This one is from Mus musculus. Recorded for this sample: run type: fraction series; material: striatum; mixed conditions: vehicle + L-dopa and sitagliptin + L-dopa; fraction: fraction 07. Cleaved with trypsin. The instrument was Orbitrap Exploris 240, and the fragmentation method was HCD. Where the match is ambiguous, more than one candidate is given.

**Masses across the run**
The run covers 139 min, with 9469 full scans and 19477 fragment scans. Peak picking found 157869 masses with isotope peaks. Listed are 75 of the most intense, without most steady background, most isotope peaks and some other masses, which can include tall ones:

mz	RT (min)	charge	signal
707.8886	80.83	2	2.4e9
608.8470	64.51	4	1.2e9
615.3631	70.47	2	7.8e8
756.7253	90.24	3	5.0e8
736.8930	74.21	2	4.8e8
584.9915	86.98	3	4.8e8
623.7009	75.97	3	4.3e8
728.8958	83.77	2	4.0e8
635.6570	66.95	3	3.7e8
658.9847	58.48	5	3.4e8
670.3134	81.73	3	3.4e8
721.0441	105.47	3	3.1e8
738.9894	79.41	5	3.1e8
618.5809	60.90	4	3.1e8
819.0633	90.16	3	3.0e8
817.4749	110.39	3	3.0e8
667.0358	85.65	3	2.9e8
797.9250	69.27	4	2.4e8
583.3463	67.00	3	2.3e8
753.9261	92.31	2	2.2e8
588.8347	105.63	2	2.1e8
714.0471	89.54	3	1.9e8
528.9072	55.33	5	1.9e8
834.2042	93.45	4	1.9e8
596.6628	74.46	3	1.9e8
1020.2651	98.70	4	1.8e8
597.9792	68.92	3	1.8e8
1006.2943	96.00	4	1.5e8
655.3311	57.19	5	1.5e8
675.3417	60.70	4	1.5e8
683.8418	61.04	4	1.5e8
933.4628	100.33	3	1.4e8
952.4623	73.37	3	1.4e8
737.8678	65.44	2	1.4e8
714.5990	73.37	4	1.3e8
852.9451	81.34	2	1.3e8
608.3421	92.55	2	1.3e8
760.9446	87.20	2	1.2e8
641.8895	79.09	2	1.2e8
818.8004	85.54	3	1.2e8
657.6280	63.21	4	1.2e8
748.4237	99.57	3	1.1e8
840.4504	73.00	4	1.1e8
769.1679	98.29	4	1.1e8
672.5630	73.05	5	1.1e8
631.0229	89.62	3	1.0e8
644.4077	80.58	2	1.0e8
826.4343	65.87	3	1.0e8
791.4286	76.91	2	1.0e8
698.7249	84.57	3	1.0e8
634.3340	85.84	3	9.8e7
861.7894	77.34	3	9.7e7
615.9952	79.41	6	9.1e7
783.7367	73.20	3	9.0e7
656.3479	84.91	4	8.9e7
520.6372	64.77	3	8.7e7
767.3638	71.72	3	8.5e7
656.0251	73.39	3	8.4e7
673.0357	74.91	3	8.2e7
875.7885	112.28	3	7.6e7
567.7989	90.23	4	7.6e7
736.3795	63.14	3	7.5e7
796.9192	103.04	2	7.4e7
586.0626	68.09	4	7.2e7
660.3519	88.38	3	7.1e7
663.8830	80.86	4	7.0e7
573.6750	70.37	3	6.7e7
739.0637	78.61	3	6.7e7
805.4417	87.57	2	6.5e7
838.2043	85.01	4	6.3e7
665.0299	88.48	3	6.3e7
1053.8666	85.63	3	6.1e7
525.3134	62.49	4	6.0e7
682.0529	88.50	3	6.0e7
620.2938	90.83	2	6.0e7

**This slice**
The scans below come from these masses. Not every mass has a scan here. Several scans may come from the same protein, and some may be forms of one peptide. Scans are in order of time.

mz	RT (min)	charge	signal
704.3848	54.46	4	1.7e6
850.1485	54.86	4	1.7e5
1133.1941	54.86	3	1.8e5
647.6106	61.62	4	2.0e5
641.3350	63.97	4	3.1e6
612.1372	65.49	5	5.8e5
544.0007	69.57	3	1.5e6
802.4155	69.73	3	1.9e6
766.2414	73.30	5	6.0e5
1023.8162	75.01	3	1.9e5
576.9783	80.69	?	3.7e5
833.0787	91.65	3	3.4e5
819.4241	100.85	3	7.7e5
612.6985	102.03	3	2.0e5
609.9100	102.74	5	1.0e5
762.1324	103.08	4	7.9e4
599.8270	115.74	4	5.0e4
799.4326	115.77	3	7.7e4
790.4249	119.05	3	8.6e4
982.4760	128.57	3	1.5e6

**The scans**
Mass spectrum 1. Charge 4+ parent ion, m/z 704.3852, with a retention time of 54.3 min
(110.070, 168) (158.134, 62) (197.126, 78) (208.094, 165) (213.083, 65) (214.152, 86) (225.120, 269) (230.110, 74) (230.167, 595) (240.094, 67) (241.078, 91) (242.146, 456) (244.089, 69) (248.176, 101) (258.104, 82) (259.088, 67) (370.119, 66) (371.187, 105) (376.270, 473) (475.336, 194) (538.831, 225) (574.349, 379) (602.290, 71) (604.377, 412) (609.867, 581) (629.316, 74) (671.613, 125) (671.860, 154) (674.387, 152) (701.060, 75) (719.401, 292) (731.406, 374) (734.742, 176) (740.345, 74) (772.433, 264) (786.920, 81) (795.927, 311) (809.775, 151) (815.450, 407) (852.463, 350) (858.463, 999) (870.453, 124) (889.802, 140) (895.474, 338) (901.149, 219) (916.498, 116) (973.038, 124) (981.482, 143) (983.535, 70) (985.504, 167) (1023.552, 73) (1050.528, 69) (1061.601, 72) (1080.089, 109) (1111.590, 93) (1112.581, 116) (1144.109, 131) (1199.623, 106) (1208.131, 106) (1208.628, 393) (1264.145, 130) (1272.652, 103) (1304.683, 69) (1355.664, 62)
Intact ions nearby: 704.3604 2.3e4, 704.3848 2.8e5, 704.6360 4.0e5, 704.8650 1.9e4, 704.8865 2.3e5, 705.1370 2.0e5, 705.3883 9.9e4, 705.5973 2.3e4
Suggested sequence: IQEELTRLQIENEAAK[+229.1629]DEVK[+229.1629]
Estimated confidence: 0.99
Source protein: Kinesin heavy chain isoform 5C (Kif5c, P28738)
Interpreted peaks:
  214.152 a2
  225.120 b2-NH3
  230.110 internal-QE-CO
  230.167 intact tag
  240.094 internal-QE-H2O
  241.078 internal-EE-H2O
  242.146 b2
  244.089 internal-EN
  258.104 internal-QE
  259.088 internal-EE
  371.187 b3
  376.270 y1
  475.336 y2
  538.831 y5 2+
  574.349 y6 2+
  604.377 y3
  609.867 y7 2+
  674.387 y8 2+
  701.060 y14 3+
  719.401 y4
  731.406 y9 2+
  734.742 y15 3+
  772.433 y16 3+
  786.920 y10-H2O 2+
  795.927 y10 2+
  815.450 y17 3+
  852.463 y11 2+
  858.463 y18 3+
  870.453 b7
  901.149 y19 3+
  916.498 y12 2+
  973.038 y13 2+
  983.535 b8
  1111.590 b9

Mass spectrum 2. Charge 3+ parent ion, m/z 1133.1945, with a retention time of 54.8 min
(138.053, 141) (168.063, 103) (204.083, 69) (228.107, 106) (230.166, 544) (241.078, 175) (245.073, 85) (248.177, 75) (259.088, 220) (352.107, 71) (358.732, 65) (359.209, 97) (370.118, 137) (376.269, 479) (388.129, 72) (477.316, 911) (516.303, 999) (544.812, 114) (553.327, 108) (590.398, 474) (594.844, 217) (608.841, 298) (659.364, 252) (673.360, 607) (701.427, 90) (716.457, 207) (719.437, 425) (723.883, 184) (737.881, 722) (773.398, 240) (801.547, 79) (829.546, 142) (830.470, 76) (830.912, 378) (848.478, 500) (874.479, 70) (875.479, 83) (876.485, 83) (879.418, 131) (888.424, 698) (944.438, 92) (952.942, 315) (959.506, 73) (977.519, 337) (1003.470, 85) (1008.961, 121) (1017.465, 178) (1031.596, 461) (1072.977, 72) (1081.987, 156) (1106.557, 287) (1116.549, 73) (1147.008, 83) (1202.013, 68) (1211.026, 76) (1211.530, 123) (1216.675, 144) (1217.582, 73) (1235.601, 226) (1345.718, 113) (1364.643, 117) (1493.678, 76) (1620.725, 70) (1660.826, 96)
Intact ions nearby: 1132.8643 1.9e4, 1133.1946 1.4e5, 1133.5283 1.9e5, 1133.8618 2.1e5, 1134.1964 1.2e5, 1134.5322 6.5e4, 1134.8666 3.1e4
Suggested sequence: [+229.1629]-EK[+229.1629]ISDGQEEADDEEEEEEEEITK[+229.1629]
Estimated confidence: 0.99
Source protein: Protein canopy homolog 4 (Cnpy4, Q8BQ47)
Interpreted peaks:
  230.166 intact tag
  241.078 internal-EE-H2O
  245.073 internal-DE
  259.088 internal-EE
  358.732 b2 2+
  359.209 b1
  370.118 internal-EEE-H2O
  376.269 y1
  388.129 internal-EEE
  477.316 y2
  516.303 b5 2+
  544.812 b6 2+
  590.398 y3
  608.841 b7 2+
  673.360 b8 2+
  701.427 y4-H2O
  716.457 b2
  719.437 y4
  737.881 b9 2+
  773.398 b10 2+
  801.547 a3
  829.546 b3
  830.470 y5-H2O
  830.912 b11 2+
  848.478 y5
  879.418 b12-H2O 2+
  888.424 b12 2+
  944.438 b13-NH3 2+
  952.942 b13 2+
  959.506 y6-H2O
  977.519 y6
  1017.465 b14 2+
  1031.596 b5
  1072.977 b15-H2O 2+
  1081.987 b15 2+
  1106.557 y7
  1202.013 b17-H2O 2+
  1211.026 b17 2+
  1211.530 b17 2+ 13C
  1216.675 b7
  1217.582 y8-H2O
  1235.601 y8
  1345.718 b8
  1364.643 y9
  1493.678 y10
  1660.826 b11

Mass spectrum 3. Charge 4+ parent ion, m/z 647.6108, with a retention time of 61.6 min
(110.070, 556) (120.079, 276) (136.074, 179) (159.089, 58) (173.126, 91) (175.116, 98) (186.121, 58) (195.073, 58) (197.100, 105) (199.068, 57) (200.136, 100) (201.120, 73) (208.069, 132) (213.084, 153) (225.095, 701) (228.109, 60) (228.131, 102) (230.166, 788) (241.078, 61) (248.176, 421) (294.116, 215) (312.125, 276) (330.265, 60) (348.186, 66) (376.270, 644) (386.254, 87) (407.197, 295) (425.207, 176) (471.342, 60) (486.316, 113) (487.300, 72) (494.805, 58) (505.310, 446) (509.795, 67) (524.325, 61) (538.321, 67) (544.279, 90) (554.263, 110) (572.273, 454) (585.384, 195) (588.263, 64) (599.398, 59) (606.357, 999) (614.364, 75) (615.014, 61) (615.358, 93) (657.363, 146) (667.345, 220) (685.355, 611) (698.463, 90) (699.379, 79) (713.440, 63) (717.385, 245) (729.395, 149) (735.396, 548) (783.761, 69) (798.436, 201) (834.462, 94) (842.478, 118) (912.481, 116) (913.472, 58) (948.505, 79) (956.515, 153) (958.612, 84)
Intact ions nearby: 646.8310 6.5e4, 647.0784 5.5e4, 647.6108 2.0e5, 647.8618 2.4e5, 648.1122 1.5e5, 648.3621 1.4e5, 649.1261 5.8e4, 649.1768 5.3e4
Suggested sequence: SHSIFLINIK[+229.1629]QENVETEK[+229.1629]
Estimated confidence: 0.99
Source protein: Kinesin heavy chain isoform 5C (Kif5c, P28738)
Interpreted peaks:
  110.070 immonium H
  120.079 immonium F
  173.126 internal-SI-CO
  197.100 a2
  200.136 internal-IN-CO
  201.120 internal-SI
  225.095 b2
  228.131 internal-IN
  230.166 intact tag
  294.116 b3-H2O
  312.125 b3
  348.186 internal-SIF
  376.270 y1
  407.197 b4-H2O
  425.207 b4
  471.342 internal-IK[+229.1629]
  486.316 internal-K[+229.1629]Q
  487.300 y2-H2O
  505.310 y2
  544.279 a5
  554.263 b5-H2O
  572.273 b5
  585.384 internal-NIK[+229.1629]
  599.398 internal-IK[+229.1629]Q
  606.357 y3
  615.358 internal-K[+229.1629]QE
  657.363 a6
  667.345 b6-H2O
  685.355 b6
  698.463 internal-INIK[+229.1629]
  713.440 internal-NIK[+229.1629]Q
  717.385 y4-H2O
  729.395 internal-K[+229.1629]QEN
  735.396 y4
  798.436 b7
  834.462 y5
  912.481 b8
  948.505 y6

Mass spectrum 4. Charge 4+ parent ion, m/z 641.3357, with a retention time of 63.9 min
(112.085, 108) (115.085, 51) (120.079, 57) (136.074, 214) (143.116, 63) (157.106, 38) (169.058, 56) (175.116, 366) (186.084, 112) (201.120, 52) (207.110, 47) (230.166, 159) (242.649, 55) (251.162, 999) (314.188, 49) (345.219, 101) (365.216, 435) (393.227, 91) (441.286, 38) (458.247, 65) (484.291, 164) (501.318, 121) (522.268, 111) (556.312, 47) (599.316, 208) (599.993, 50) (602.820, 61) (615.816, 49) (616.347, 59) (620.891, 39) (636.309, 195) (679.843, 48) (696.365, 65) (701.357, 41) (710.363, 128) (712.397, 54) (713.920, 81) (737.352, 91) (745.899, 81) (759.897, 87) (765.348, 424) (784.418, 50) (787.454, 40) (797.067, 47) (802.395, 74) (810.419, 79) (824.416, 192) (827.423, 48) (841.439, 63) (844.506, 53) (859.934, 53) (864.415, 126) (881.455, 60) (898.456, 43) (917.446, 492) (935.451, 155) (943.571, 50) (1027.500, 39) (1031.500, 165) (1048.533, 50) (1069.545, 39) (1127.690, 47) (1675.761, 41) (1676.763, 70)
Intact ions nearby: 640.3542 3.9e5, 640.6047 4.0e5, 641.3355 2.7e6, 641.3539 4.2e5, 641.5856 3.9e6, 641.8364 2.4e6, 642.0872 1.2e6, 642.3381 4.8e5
Suggested sequence: [+229.1629]-YENEVALRQSVEADIN[+0.9840]GLRR
Estimated confidence: 0.99
Source protein: Keratin, type I cytoskeletal 10 (KRT10, P13645, Homo sapiens) (or a close relative), a common contaminant
Interpreted peaks:
  112.085 immonium R-NH3
  136.074 immonium Y
  157.106 y1-H2O
  175.116 y1
  230.166 intact tag
  242.649 y4-NH3 2+
  251.162 y4 2+
  314.188 y2-NH3
  365.216 y6 2+
  393.227 b1
  458.247 y8 2+
  484.291 y4-NH3
  501.318 y4
  522.268 b2
  599.316 y5-NH3
  599.993 y16 3+
  602.820 b8 2+
  615.816 y11 2+
  616.347 y5
  636.309 b3
  679.843 y12 2+
  701.357 b10-H2O 2+
  710.363 b10 2+
  712.397 y6-NH3
  737.352 a4
  759.897 b11 2+
  765.348 b4
  824.416 b12 2+
  827.423 y7-NH3
  841.439 y15-NH3 2+
  859.934 b13 2+
  864.415 b5
  898.456 y8-NH3
  917.446 b14 2+
  935.451 b6
  1027.500 y9-NH3
  1031.500 b16 2+
  1048.533 b7

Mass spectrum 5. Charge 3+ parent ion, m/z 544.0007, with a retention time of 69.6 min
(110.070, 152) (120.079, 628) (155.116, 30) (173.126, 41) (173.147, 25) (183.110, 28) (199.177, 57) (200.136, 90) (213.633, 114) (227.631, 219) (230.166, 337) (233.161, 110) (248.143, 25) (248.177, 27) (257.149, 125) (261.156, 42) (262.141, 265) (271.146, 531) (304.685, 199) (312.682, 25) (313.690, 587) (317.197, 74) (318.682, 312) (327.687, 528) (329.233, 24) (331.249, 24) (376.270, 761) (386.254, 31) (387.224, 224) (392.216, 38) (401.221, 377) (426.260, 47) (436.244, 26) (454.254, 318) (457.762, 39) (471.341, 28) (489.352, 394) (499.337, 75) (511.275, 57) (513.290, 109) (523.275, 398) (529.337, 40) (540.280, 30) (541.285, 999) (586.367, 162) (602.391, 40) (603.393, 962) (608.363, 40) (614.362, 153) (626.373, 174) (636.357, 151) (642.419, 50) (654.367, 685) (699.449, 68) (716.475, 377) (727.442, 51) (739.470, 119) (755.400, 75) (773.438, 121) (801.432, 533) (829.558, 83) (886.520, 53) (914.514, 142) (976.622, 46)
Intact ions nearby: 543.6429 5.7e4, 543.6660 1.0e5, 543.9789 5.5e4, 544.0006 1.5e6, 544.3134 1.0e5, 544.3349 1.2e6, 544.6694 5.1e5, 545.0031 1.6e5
Suggested sequence: [+229.1629]-SHSIFLINIK[+229.1629]
Estimated confidence: 0.99
Source protein: Kinesin heavy chain isoform 5C (Kif5c, P28738) (or a close relative)
Interpreted peaks:
  110.070 immonium H
  120.079 immonium F
  227.631 b2 2+
  230.166 intact tag
  233.161 internal-IF-CO
  261.156 internal-IF
  262.141 b3-H2O 2+
  271.146 b3 2+
  317.197 b1
  318.682 b4-H2O 2+
  327.687 b4 2+
  376.270 y1
  392.216 b5-H2O 2+
  401.221 b5 2+
  426.260 a2
  436.244 b2-H2O
  454.254 b2
  457.762 b6 2+
  471.341 y2-H2O
  489.352 y2
  513.290 a3
  523.275 b3-H2O
  541.285 b3
  586.367 y3-NH3
  603.393 y3
  626.373 a4
  636.357 b4-H2O
  654.367 b4
  699.449 y4-NH3
  716.475 y4
  773.438 a5
  801.432 b5
  829.558 y5
  886.520 a6
  914.514 b6
  976.622 y6
Likely interfering peptide: [+229.1629]-VVDPDHPLAALVR (3+), giving y5 529.337, y6 642.419, y7 739.470, b5 755.400

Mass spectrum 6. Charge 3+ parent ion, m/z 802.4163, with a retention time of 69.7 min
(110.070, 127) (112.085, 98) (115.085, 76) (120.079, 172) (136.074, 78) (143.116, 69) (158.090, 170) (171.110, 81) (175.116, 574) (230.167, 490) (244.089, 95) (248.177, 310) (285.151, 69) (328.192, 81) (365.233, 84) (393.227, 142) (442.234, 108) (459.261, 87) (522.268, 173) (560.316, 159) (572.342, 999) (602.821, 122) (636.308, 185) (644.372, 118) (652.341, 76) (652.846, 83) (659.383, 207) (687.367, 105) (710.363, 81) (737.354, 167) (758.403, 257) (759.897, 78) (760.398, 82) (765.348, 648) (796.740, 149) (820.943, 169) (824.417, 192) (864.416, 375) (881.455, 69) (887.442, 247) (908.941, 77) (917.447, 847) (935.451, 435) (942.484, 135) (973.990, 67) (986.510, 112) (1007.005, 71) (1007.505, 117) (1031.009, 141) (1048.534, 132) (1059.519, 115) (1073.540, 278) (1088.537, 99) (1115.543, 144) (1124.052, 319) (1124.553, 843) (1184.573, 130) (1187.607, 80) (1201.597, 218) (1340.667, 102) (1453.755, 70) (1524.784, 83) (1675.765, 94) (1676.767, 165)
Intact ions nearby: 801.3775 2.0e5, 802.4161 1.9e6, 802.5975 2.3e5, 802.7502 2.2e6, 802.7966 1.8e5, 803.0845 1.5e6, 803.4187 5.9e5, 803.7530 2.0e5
Relative to scan 4, the neutral mass is about 157.09 Da lighter. Recurring here: scan 4's b6, b7, b8 2+, b10 2+, b11 2+, b12 2+, b14 2+ and y1. Moved by the same mass: scan 4's y5 to 459.261 (y4 here).
Suggested sequence: [+229.1629]-YENEVALRQSVEADINGLR
Estimated confidence: 0.99
Source protein: Keratin, type I cytoskeletal 10 (KRT10, P13645, Homo sapiens) (or a close relative), a common contaminant
Interpreted peaks:
  112.085 immonium R-NH3
  136.074 immonium Y
  143.116 internal-VA-CO
  158.090 y1-NH3
  171.110 internal-VA
  175.116 y1
  230.167 intact tag
  244.089 internal-EN
  285.151 internal-ING
  328.192 y3-NH3
  365.233 a1
  393.227 b1
  442.234 y4-NH3
  459.261 y4
  522.268 b2
  572.342 y5
  602.821 b8 2+
  636.308 b3
  687.367 y6
  710.363 b10 2+
  737.354 a4
  758.403 y7
  759.897 b11 2+
  760.398 b11 2+ 13C
  765.348 b4
  796.740 parent-NH3 3+
  820.943 y15 2+
  824.417 b12 2+
  864.416 b5
  887.442 y8
  908.941 b14-NH3 2+
  917.447 b14 2+
  935.451 b6
  942.484 y17 2+
  973.990 b15 2+
  986.510 y9
  1007.005 y18 2+
  1007.505 y18 2+ 13C
  1031.009 b16 2+
  1048.534 b7
  1059.519 b17 2+
  1073.540 y10
  1184.573 y11-NH3
  1187.607 b8-NH3
  1201.597 y11
  1340.667 y12-NH3
  1453.755 y13-NH3
  1524.784 y14-NH3

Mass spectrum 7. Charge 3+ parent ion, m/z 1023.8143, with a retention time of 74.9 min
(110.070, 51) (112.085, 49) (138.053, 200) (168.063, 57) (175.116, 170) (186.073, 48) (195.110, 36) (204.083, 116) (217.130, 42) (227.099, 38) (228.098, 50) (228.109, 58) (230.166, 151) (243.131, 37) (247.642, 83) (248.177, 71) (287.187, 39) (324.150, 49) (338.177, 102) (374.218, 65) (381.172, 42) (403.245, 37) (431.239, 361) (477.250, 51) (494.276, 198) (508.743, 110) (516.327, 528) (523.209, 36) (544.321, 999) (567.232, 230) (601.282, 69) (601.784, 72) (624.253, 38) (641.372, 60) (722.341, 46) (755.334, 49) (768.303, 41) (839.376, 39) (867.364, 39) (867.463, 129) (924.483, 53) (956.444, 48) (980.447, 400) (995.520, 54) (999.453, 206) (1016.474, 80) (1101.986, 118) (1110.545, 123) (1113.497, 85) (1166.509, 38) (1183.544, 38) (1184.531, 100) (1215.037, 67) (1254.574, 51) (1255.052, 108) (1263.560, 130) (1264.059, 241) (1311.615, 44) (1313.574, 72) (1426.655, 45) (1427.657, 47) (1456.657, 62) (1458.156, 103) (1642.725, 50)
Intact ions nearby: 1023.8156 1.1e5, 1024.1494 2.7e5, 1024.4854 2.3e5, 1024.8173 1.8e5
Suggested sequence: [+229.1629]-GSGLPPEGADGSGVSELEANPFYDRYR
Estimated confidence: 0.99
Source protein: ATP synthase mitochondrial F1 complex assembly factor 1 (Atpaf1, Q811I0)
Interpreted peaks:
  112.085 immonium R-NH3
  175.116 y1
  195.110 internal-PP
  227.099 internal-PE
  230.166 intact tag
  243.131 internal-EL
  247.642 y3 2+
  287.187 b1
  324.150 internal-PPE
  338.177 y2
  374.218 b2
  381.172 internal-PPEG
  403.245 a3
  431.239 b3
  477.250 y3-NH3
  494.276 y3
  508.743 y7 2+
  516.327 a4
  523.209 internal-PFYD
  544.321 b4
  567.232 internal-PPEGAD
  601.282 y9 2+
  601.784 y9 2+ 13C
  641.372 b5
  722.341 y11 2+
  755.334 y5-NH3
  867.463 b7
  924.483 b8
  980.447 y17 2+
  995.520 b9
  999.453 y7-NH3
  1016.474 y7
  1101.986 y20 2+
  1110.545 b10
  1113.497 y8-NH3
  1166.509 y21 2+
  1183.544 y9-H2O
  1184.531 y9-NH3
  1215.037 y22 2+
  1255.052 y23-NH3 2+
  1263.560 y23 2+
  1264.059 y23 2+ 13C
  1311.615 b13
  1313.574 y10-NH3
  1426.655 y11-NH3
  1427.657 y11-NH3 13C
  1642.725 y13-NH3

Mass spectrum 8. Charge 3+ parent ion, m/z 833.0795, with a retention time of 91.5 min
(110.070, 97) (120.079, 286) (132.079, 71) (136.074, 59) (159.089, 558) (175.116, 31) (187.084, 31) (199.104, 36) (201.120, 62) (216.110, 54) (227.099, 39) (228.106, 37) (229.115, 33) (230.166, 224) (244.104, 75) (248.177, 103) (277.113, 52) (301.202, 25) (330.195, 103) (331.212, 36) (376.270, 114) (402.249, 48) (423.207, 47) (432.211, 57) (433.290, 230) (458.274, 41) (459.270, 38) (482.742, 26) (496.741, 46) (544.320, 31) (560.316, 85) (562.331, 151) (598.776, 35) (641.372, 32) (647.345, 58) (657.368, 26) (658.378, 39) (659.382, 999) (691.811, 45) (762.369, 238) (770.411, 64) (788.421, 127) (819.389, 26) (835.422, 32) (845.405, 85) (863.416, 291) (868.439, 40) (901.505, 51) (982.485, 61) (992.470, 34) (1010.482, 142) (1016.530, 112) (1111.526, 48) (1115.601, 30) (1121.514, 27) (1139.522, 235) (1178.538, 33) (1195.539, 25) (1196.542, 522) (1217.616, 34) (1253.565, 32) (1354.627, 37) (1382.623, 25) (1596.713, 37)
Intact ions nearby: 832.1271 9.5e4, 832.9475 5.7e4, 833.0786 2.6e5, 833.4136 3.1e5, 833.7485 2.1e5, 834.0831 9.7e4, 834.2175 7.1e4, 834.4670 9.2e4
Suggested sequence: [+229.1629]-TAGTSDTFEGWVDLEPEGK[+229.1629]
Estimated confidence: 0.99
Source protein: Protein kinase C eta type (Prkch, P23298)
Interpreted peaks:
  120.079 immonium F
  159.089 immonium W
  199.104 internal-EP-CO
  201.120 internal-DL-CO
  216.110 internal-GW-CO
  227.099 internal-EP
  229.115 internal-DL
  230.166 intact tag
  244.104 internal-GW
  277.113 internal-FE
  330.195 y4 2+
  331.212 b1
  376.270 y1
  402.249 b2
  433.290 y2
  459.270 b3
  544.320 y3-H2O
  560.316 b4
  562.331 y3
  641.372 y4-H2O
  647.345 b5
  659.382 y4
  762.369 b6
  770.411 y5-H2O
  788.421 y5
  835.422 a7
  845.405 b7-H2O
  863.416 b7
  901.505 y6
  982.485 a8
  992.470 b8-H2O
  1010.482 b8
  1016.530 y7
  1111.526 a9
  1115.601 y8
  1121.514 b9-H2O
  1139.522 b9
  1178.538 b10-H2O
  1196.542 b10
  1354.627 a11
  1382.623 b11
  1596.713 b13

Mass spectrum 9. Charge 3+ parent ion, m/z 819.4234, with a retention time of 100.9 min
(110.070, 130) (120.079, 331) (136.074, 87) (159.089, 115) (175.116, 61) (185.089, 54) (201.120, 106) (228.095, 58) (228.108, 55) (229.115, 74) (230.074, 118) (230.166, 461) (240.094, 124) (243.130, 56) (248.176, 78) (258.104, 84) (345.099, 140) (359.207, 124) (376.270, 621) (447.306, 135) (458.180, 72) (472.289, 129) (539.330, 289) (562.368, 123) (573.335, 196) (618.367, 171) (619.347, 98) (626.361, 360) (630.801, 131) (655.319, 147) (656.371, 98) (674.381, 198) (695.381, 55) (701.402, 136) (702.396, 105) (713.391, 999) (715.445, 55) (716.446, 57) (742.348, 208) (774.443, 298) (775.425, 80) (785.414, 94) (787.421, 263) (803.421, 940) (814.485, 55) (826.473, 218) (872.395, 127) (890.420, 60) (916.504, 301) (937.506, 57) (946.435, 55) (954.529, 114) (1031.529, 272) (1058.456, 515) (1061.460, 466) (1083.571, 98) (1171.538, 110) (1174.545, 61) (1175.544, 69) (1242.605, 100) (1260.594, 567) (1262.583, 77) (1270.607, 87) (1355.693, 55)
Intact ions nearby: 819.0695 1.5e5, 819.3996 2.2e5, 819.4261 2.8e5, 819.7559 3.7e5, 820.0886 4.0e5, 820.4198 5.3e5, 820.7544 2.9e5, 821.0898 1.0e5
Suggested sequence: [+229.1629]-ELTTEIDNN[+0.9840]IEQISSYK[+229.1629]
Estimated confidence: 0.80
Alternative assignments: [+229.1629]-ELTTEIDN[+0.9840]NIEQISSYK[+229.1629], probability 0.20
These differ only in where the modification sits.
Source protein: Keratin, type I cytoskeletal 10 (KRT10, P13645, Homo sapiens) (or a close relative), a common contaminant
Interpreted peaks, assuming the first:
  136.074 immonium Y
  201.120 internal-IS
  229.115 internal-ID
  230.074 internal-DN
  230.166 intact tag
  240.094 internal-EQ-H2O
  243.130 internal-EI
  258.104 internal-EQ
  345.099 internal-DNN[+0.9840]
  359.207 b1
  376.270 y1
  458.180 internal-IDNN[+0.9840]
  472.289 b2
  539.330 y2
  573.335 b3
  626.361 y3
  656.371 b4-H2O
  674.381 b4
  695.381 y4-H2O
  713.391 y4
  775.425 a5
  785.414 b5-H2O
  803.421 b5
  826.473 y5
  916.504 b6
  937.506 y6-NH3
  954.529 y6
  1031.529 b7
  1083.571 y7
  1260.594 b9

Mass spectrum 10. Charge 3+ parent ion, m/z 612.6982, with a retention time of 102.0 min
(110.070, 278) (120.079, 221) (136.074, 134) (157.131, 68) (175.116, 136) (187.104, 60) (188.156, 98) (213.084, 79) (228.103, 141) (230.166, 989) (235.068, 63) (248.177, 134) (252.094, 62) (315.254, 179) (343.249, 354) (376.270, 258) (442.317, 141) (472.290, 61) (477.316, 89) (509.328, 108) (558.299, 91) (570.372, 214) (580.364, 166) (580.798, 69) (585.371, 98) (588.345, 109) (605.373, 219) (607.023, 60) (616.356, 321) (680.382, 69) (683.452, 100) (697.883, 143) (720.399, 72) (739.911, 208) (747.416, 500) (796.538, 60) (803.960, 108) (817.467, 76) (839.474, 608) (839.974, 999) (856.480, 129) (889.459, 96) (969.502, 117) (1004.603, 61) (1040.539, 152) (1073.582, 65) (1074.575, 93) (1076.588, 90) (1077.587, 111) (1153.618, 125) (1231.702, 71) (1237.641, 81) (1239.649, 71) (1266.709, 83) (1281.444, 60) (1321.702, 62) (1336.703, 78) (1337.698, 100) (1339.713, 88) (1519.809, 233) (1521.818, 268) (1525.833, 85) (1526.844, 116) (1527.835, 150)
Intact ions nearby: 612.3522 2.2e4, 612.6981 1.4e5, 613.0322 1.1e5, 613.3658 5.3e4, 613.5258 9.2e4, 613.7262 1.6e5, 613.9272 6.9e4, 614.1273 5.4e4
Suggested sequence: [+229.1629]-IVQLLAGVADQTK[+229.1629] with a sodium ion in place of a proton (+21.982 Da) (unlocalised)
Estimated confidence: 0.90
Source protein: Electrogenic aspartate/glutamate antiporter SLC25A12, mitochondrial (Slc25a12, Q8BH59)
Interpreted peaks:
  230.166 intact tag
  315.254 a1
  343.249 b1
  376.270 y1
  442.317 b2
  477.316 y2
  570.372 b3
  588.345 y3-NH3
  605.373 y3
  607.023 parent-NH3 3+
  683.452 b4
  697.883 y11 2+
  747.416 y12 2+
  796.538 b5
  969.502 y7
  1040.539 y8
  1153.618 y9
  1231.702 b10
  1266.709 y10

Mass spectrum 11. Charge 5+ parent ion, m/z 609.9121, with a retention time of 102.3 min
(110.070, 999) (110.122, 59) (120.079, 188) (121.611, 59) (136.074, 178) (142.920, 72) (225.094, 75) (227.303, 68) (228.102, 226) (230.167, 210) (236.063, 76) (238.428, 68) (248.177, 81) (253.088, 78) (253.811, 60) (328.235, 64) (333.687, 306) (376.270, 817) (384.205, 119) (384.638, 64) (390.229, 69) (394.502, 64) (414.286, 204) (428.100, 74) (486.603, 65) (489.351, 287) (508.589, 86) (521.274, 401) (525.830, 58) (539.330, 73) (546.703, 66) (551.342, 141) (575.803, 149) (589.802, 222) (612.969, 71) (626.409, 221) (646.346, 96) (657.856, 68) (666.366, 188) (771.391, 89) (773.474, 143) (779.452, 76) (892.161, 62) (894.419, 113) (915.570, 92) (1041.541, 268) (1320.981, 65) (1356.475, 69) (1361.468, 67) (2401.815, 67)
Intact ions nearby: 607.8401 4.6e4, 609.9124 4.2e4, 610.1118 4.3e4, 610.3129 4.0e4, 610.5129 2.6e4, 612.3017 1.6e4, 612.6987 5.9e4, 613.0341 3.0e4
Suggested sequence: [+229.1629]-IAHDIFDHIYSMDENLEFHIK[+229.1629]
Estimated confidence: 0.90
Source protein: Kinesin heavy chain isoform 5C (Kif5c, P28738)
Interpreted peaks:
  110.070 immonium H
  120.079 immonium F
  136.074 immonium Y
  225.094 internal-HD-CO
  230.167 intact tag
  253.088 internal-HD
  333.687 b4 2+
  376.270 y1
  390.229 b5 2+
  414.286 b2
  489.351 y2
  521.274 b7 2+
  551.342 b3
  589.802 b8 2+
  626.409 y3
  646.346 b9 2+
  666.366 b4
  771.391 b11 2+
  773.474 y4
  779.452 b5
  894.419 b13 2+
  1041.541 b7

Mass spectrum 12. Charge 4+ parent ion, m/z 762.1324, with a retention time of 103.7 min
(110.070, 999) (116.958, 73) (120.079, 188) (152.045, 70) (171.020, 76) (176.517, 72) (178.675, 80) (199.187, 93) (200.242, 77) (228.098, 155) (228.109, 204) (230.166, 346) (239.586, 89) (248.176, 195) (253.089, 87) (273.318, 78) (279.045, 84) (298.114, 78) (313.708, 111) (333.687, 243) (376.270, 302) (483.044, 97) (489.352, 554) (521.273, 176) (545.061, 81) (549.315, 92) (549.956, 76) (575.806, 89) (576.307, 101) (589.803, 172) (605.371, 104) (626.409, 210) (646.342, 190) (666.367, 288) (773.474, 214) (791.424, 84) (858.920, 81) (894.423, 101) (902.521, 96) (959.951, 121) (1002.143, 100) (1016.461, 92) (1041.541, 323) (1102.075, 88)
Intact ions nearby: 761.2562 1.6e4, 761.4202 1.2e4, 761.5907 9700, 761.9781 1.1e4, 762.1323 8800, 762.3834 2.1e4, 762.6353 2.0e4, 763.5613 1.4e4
Same neutral mass as scan 11, in a different charge state. Recurring here: that scan's b7 2+, b8 2+, b9 2+, b13 2+, y1, y2, y3 and y4.
Suggested sequence: [+229.1629]-IAHDIFDHIYSMDENLEFHIK[+229.1629]
Estimated confidence: 0.99
Source protein: Kinesin heavy chain isoform 5C (Kif5c, P28738)
Interpreted peaks:
  110.070 immonium H
  120.079 immonium F
  230.166 intact tag
  253.089 internal-HD
  313.708 y3 2+
  333.687 b4 2+
  376.270 y1
  489.352 y2
  521.273 b7 2+
  589.803 b8 2+
  626.409 y3
  646.342 b9 2+
  666.367 b4
  773.474 y4
  894.423 b13 2+
  902.521 y5
  1041.541 b7

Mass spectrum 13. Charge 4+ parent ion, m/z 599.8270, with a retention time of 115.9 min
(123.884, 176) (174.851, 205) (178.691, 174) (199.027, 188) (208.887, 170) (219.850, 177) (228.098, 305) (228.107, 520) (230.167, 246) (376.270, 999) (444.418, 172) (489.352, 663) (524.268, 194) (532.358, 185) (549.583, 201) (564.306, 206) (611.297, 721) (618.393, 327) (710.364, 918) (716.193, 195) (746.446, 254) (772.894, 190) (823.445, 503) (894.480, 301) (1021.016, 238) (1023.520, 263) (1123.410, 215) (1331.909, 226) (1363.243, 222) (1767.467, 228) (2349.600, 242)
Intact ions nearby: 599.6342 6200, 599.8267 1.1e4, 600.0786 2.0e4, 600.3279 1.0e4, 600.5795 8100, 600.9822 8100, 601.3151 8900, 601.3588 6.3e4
Suggested sequence: [+229.1629]-YMSVIAELEQSGLGAELK[+229.1629]
Estimated confidence: 0.99
Source protein: ATP synthase mitochondrial F1 complex assembly factor 1 (Atpaf1, Q811I0)
Interpreted peaks:
  230.167 intact tag
  376.270 y1
  489.352 y2
  524.268 b2
  611.297 b3
  618.393 y3
  710.364 b4
  746.446 y5
  823.445 b5
  894.480 b6
  1023.520 b7

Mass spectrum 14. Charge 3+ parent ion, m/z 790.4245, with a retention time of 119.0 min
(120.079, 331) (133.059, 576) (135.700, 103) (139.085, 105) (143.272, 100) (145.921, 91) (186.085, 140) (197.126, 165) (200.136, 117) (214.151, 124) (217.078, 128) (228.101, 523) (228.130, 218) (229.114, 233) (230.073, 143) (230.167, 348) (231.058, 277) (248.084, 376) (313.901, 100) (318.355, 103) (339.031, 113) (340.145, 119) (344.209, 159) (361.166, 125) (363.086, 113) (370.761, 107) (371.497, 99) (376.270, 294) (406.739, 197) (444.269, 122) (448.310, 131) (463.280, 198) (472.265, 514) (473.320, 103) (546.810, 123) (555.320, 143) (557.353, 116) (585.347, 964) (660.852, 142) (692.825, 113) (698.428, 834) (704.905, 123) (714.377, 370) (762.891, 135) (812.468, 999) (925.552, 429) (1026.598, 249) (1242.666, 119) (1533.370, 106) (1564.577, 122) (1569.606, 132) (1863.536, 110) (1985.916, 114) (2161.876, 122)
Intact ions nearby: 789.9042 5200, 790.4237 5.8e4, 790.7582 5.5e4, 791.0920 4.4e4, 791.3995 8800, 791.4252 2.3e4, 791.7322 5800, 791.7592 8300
Suggested sequence: [+229.1629]-NQILNLTTDNANILLQIDN
Estimated confidence: 0.99
Source protein: Keratin, type I cytoskeletal 10 (KRT10, P13645, Homo sapiens) (or a close relative), a common contaminant
Interpreted peaks:
  133.059 y1
  186.085 internal-NA
  200.136 internal-LN-CO
  217.078 internal-TD
  228.130 internal-LN
  229.114 internal-ID
  230.073 y2-H2O
  230.167 intact tag
  231.058 y2-NH3
  248.084 y2
  344.209 b1
  361.166 y3
  444.269 a2
  472.265 b2
  557.353 a3
  585.347 b3
  698.428 b4
  812.468 b5
  925.552 b6
  1026.598 b7
  1242.666 b9

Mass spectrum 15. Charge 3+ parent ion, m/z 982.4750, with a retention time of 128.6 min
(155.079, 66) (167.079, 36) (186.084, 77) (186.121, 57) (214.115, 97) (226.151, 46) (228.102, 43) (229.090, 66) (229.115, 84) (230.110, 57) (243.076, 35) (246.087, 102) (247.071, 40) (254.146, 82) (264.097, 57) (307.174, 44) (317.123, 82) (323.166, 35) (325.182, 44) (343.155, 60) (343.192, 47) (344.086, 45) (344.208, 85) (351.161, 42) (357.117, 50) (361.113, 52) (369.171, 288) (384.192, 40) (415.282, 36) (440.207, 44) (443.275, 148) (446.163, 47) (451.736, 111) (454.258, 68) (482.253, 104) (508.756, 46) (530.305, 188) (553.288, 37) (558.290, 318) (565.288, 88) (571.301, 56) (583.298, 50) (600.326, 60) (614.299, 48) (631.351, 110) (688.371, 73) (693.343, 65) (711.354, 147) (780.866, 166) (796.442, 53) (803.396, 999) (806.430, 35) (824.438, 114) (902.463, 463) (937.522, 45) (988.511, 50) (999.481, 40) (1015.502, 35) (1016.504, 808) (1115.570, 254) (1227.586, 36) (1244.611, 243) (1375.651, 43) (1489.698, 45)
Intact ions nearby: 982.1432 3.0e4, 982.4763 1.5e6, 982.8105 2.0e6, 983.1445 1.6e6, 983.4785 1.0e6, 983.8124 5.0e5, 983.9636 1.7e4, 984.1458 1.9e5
Suggested sequence: [+229.1629]-NVSTGDVNVEMNAAPGVDLTQLLNNM
Estimated confidence: 0.99
Source protein: Keratin, type I cytoskeletal 10 (KRT10, P13645, Homo sapiens) (or a close relative), a common contaminant
Interpreted peaks:
  155.079 internal-PG
  186.084 internal-NA
  186.121 internal-VN-CO
  214.115 internal-VN
  229.090 internal-NN
  229.115 internal-VE
  230.110 internal-TQ
  246.087 y2-H2O
  247.071 y2-NH3
  254.146 internal-PGV
  264.097 y2
  317.123 internal-MNA
  325.182 internal-APGV
  343.155 internal-NVE
  343.192 internal-LTQ
  344.208 b1
  361.113 y3-NH3
  369.171 internal-PGVD
  415.282 a2
  443.275 b2
  446.163 internal-EMNA
  482.253 internal-PGVDL
  530.305 b3
  583.298 internal-PGVDLT
  631.351 b4
  688.371 b5
  803.396 b6
  902.463 b7
  988.511 a8
  999.481 b8-NH3
  1016.504 b8
  1115.570 b9
  1227.586 b10-NH3
  1244.611 b10
  1375.651 b11
  1489.698 b12

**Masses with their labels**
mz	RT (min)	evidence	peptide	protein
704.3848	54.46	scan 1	IQEELTRLQIENEAAK[+229.1629]DEVK[+229.1629]	Kif5c
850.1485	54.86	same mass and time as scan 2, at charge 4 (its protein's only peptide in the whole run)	[+229.1629]-EK[+229.1629]ISDGQEEADDEEEEEEEEITK[+229.1629]	Cnpy4 (rests on one peptide)
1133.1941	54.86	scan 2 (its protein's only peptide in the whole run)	[+229.1629]-EK[+229.1629]ISDGQEEADDEEEEEEEEITK[+229.1629]	Cnpy4 (rests on one peptide)
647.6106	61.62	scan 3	SHSIFLINIK[+229.1629]QENVETEK[+229.1629]	Kif5c
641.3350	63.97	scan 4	[+229.1629]-YENEVALRQSVEADIN[+0.9840]GLRR	KRT10 of Homo sapiens (or a close relative), a contaminant
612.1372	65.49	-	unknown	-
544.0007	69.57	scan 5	[+229.1629]-SHSIFLINIK[+229.1629]	Kif5c (or a close relative)
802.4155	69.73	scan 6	[+229.1629]-YENEVALRQSVEADINGLR	KRT10 of Homo sapiens (or a close relative), a contaminant
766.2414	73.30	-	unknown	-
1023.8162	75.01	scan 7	[+229.1629]-GSGLPPEGADGSGVSELEANPFYDRYR	Atpaf1
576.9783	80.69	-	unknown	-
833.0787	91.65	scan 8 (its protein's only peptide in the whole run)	[+229.1629]-TAGTSDTFEGWVDLEPEGK[+229.1629]	Prkch (rests on one peptide)
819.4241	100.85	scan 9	[+229.1629]-ELTTEIDNN[+0.9840]IEQISSYK[+229.1629] (site uncertain)	KRT10 of Homo sapiens (or a close relative), a contaminant
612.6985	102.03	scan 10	[+229.1629]-IVQLLAGVADQTK[+229.1629] plus a sodium ion in place of a proton (+21.982 Da), site not determined	Slc25a12
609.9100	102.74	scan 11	[+229.1629]-IAHDIFDHIYSMDENLEFHIK[+229.1629]	Kif5c
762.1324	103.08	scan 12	[+229.1629]-IAHDIFDHIYSMDENLEFHIK[+229.1629]	Kif5c
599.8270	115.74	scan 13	[+229.1629]-YMSVIAELEQSGLGAELK[+229.1629]	Atpaf1
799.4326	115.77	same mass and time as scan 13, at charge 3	[+229.1629]-YMSVIAELEQSGLGAELK[+229.1629]	Atpaf1
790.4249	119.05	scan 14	[+229.1629]-NQILNLTTDNANILLQIDN	KRT10 of Homo sapiens (or a close relative), a contaminant
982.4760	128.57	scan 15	[+229.1629]-NVSTGDVNVEMNAAPGVDLTQLLNNM	KRT10 of Homo sapiens (or a close relative), a contaminant

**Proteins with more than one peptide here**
- Scans 1, 3, 5, 11 and 12: 4 peptides of Kinesin heavy chain isoform 5C (Kif5c, P28738). These scans cover residues 112-132, 205-222 and 465-484 of its 956 residues. 1 of the peptides could also come from a close relative.
- Scans 4, 6, 9, 14 and 15: 5 peptides of Keratin, type I cytoskeletal 10 (KRT10, P13645, Homo sapiens), a common contaminant. These scans cover residues 208-226, 238-257, 296-321 and 346-362 of its 584 residues.
- Scans 7 and 13: 2 peptides of ATP synthase mitochondrial F1 complex assembly factor 1 (Atpaf1, Q811I0). These scans cover residues 51-77 and 299-316 of its 324 residues.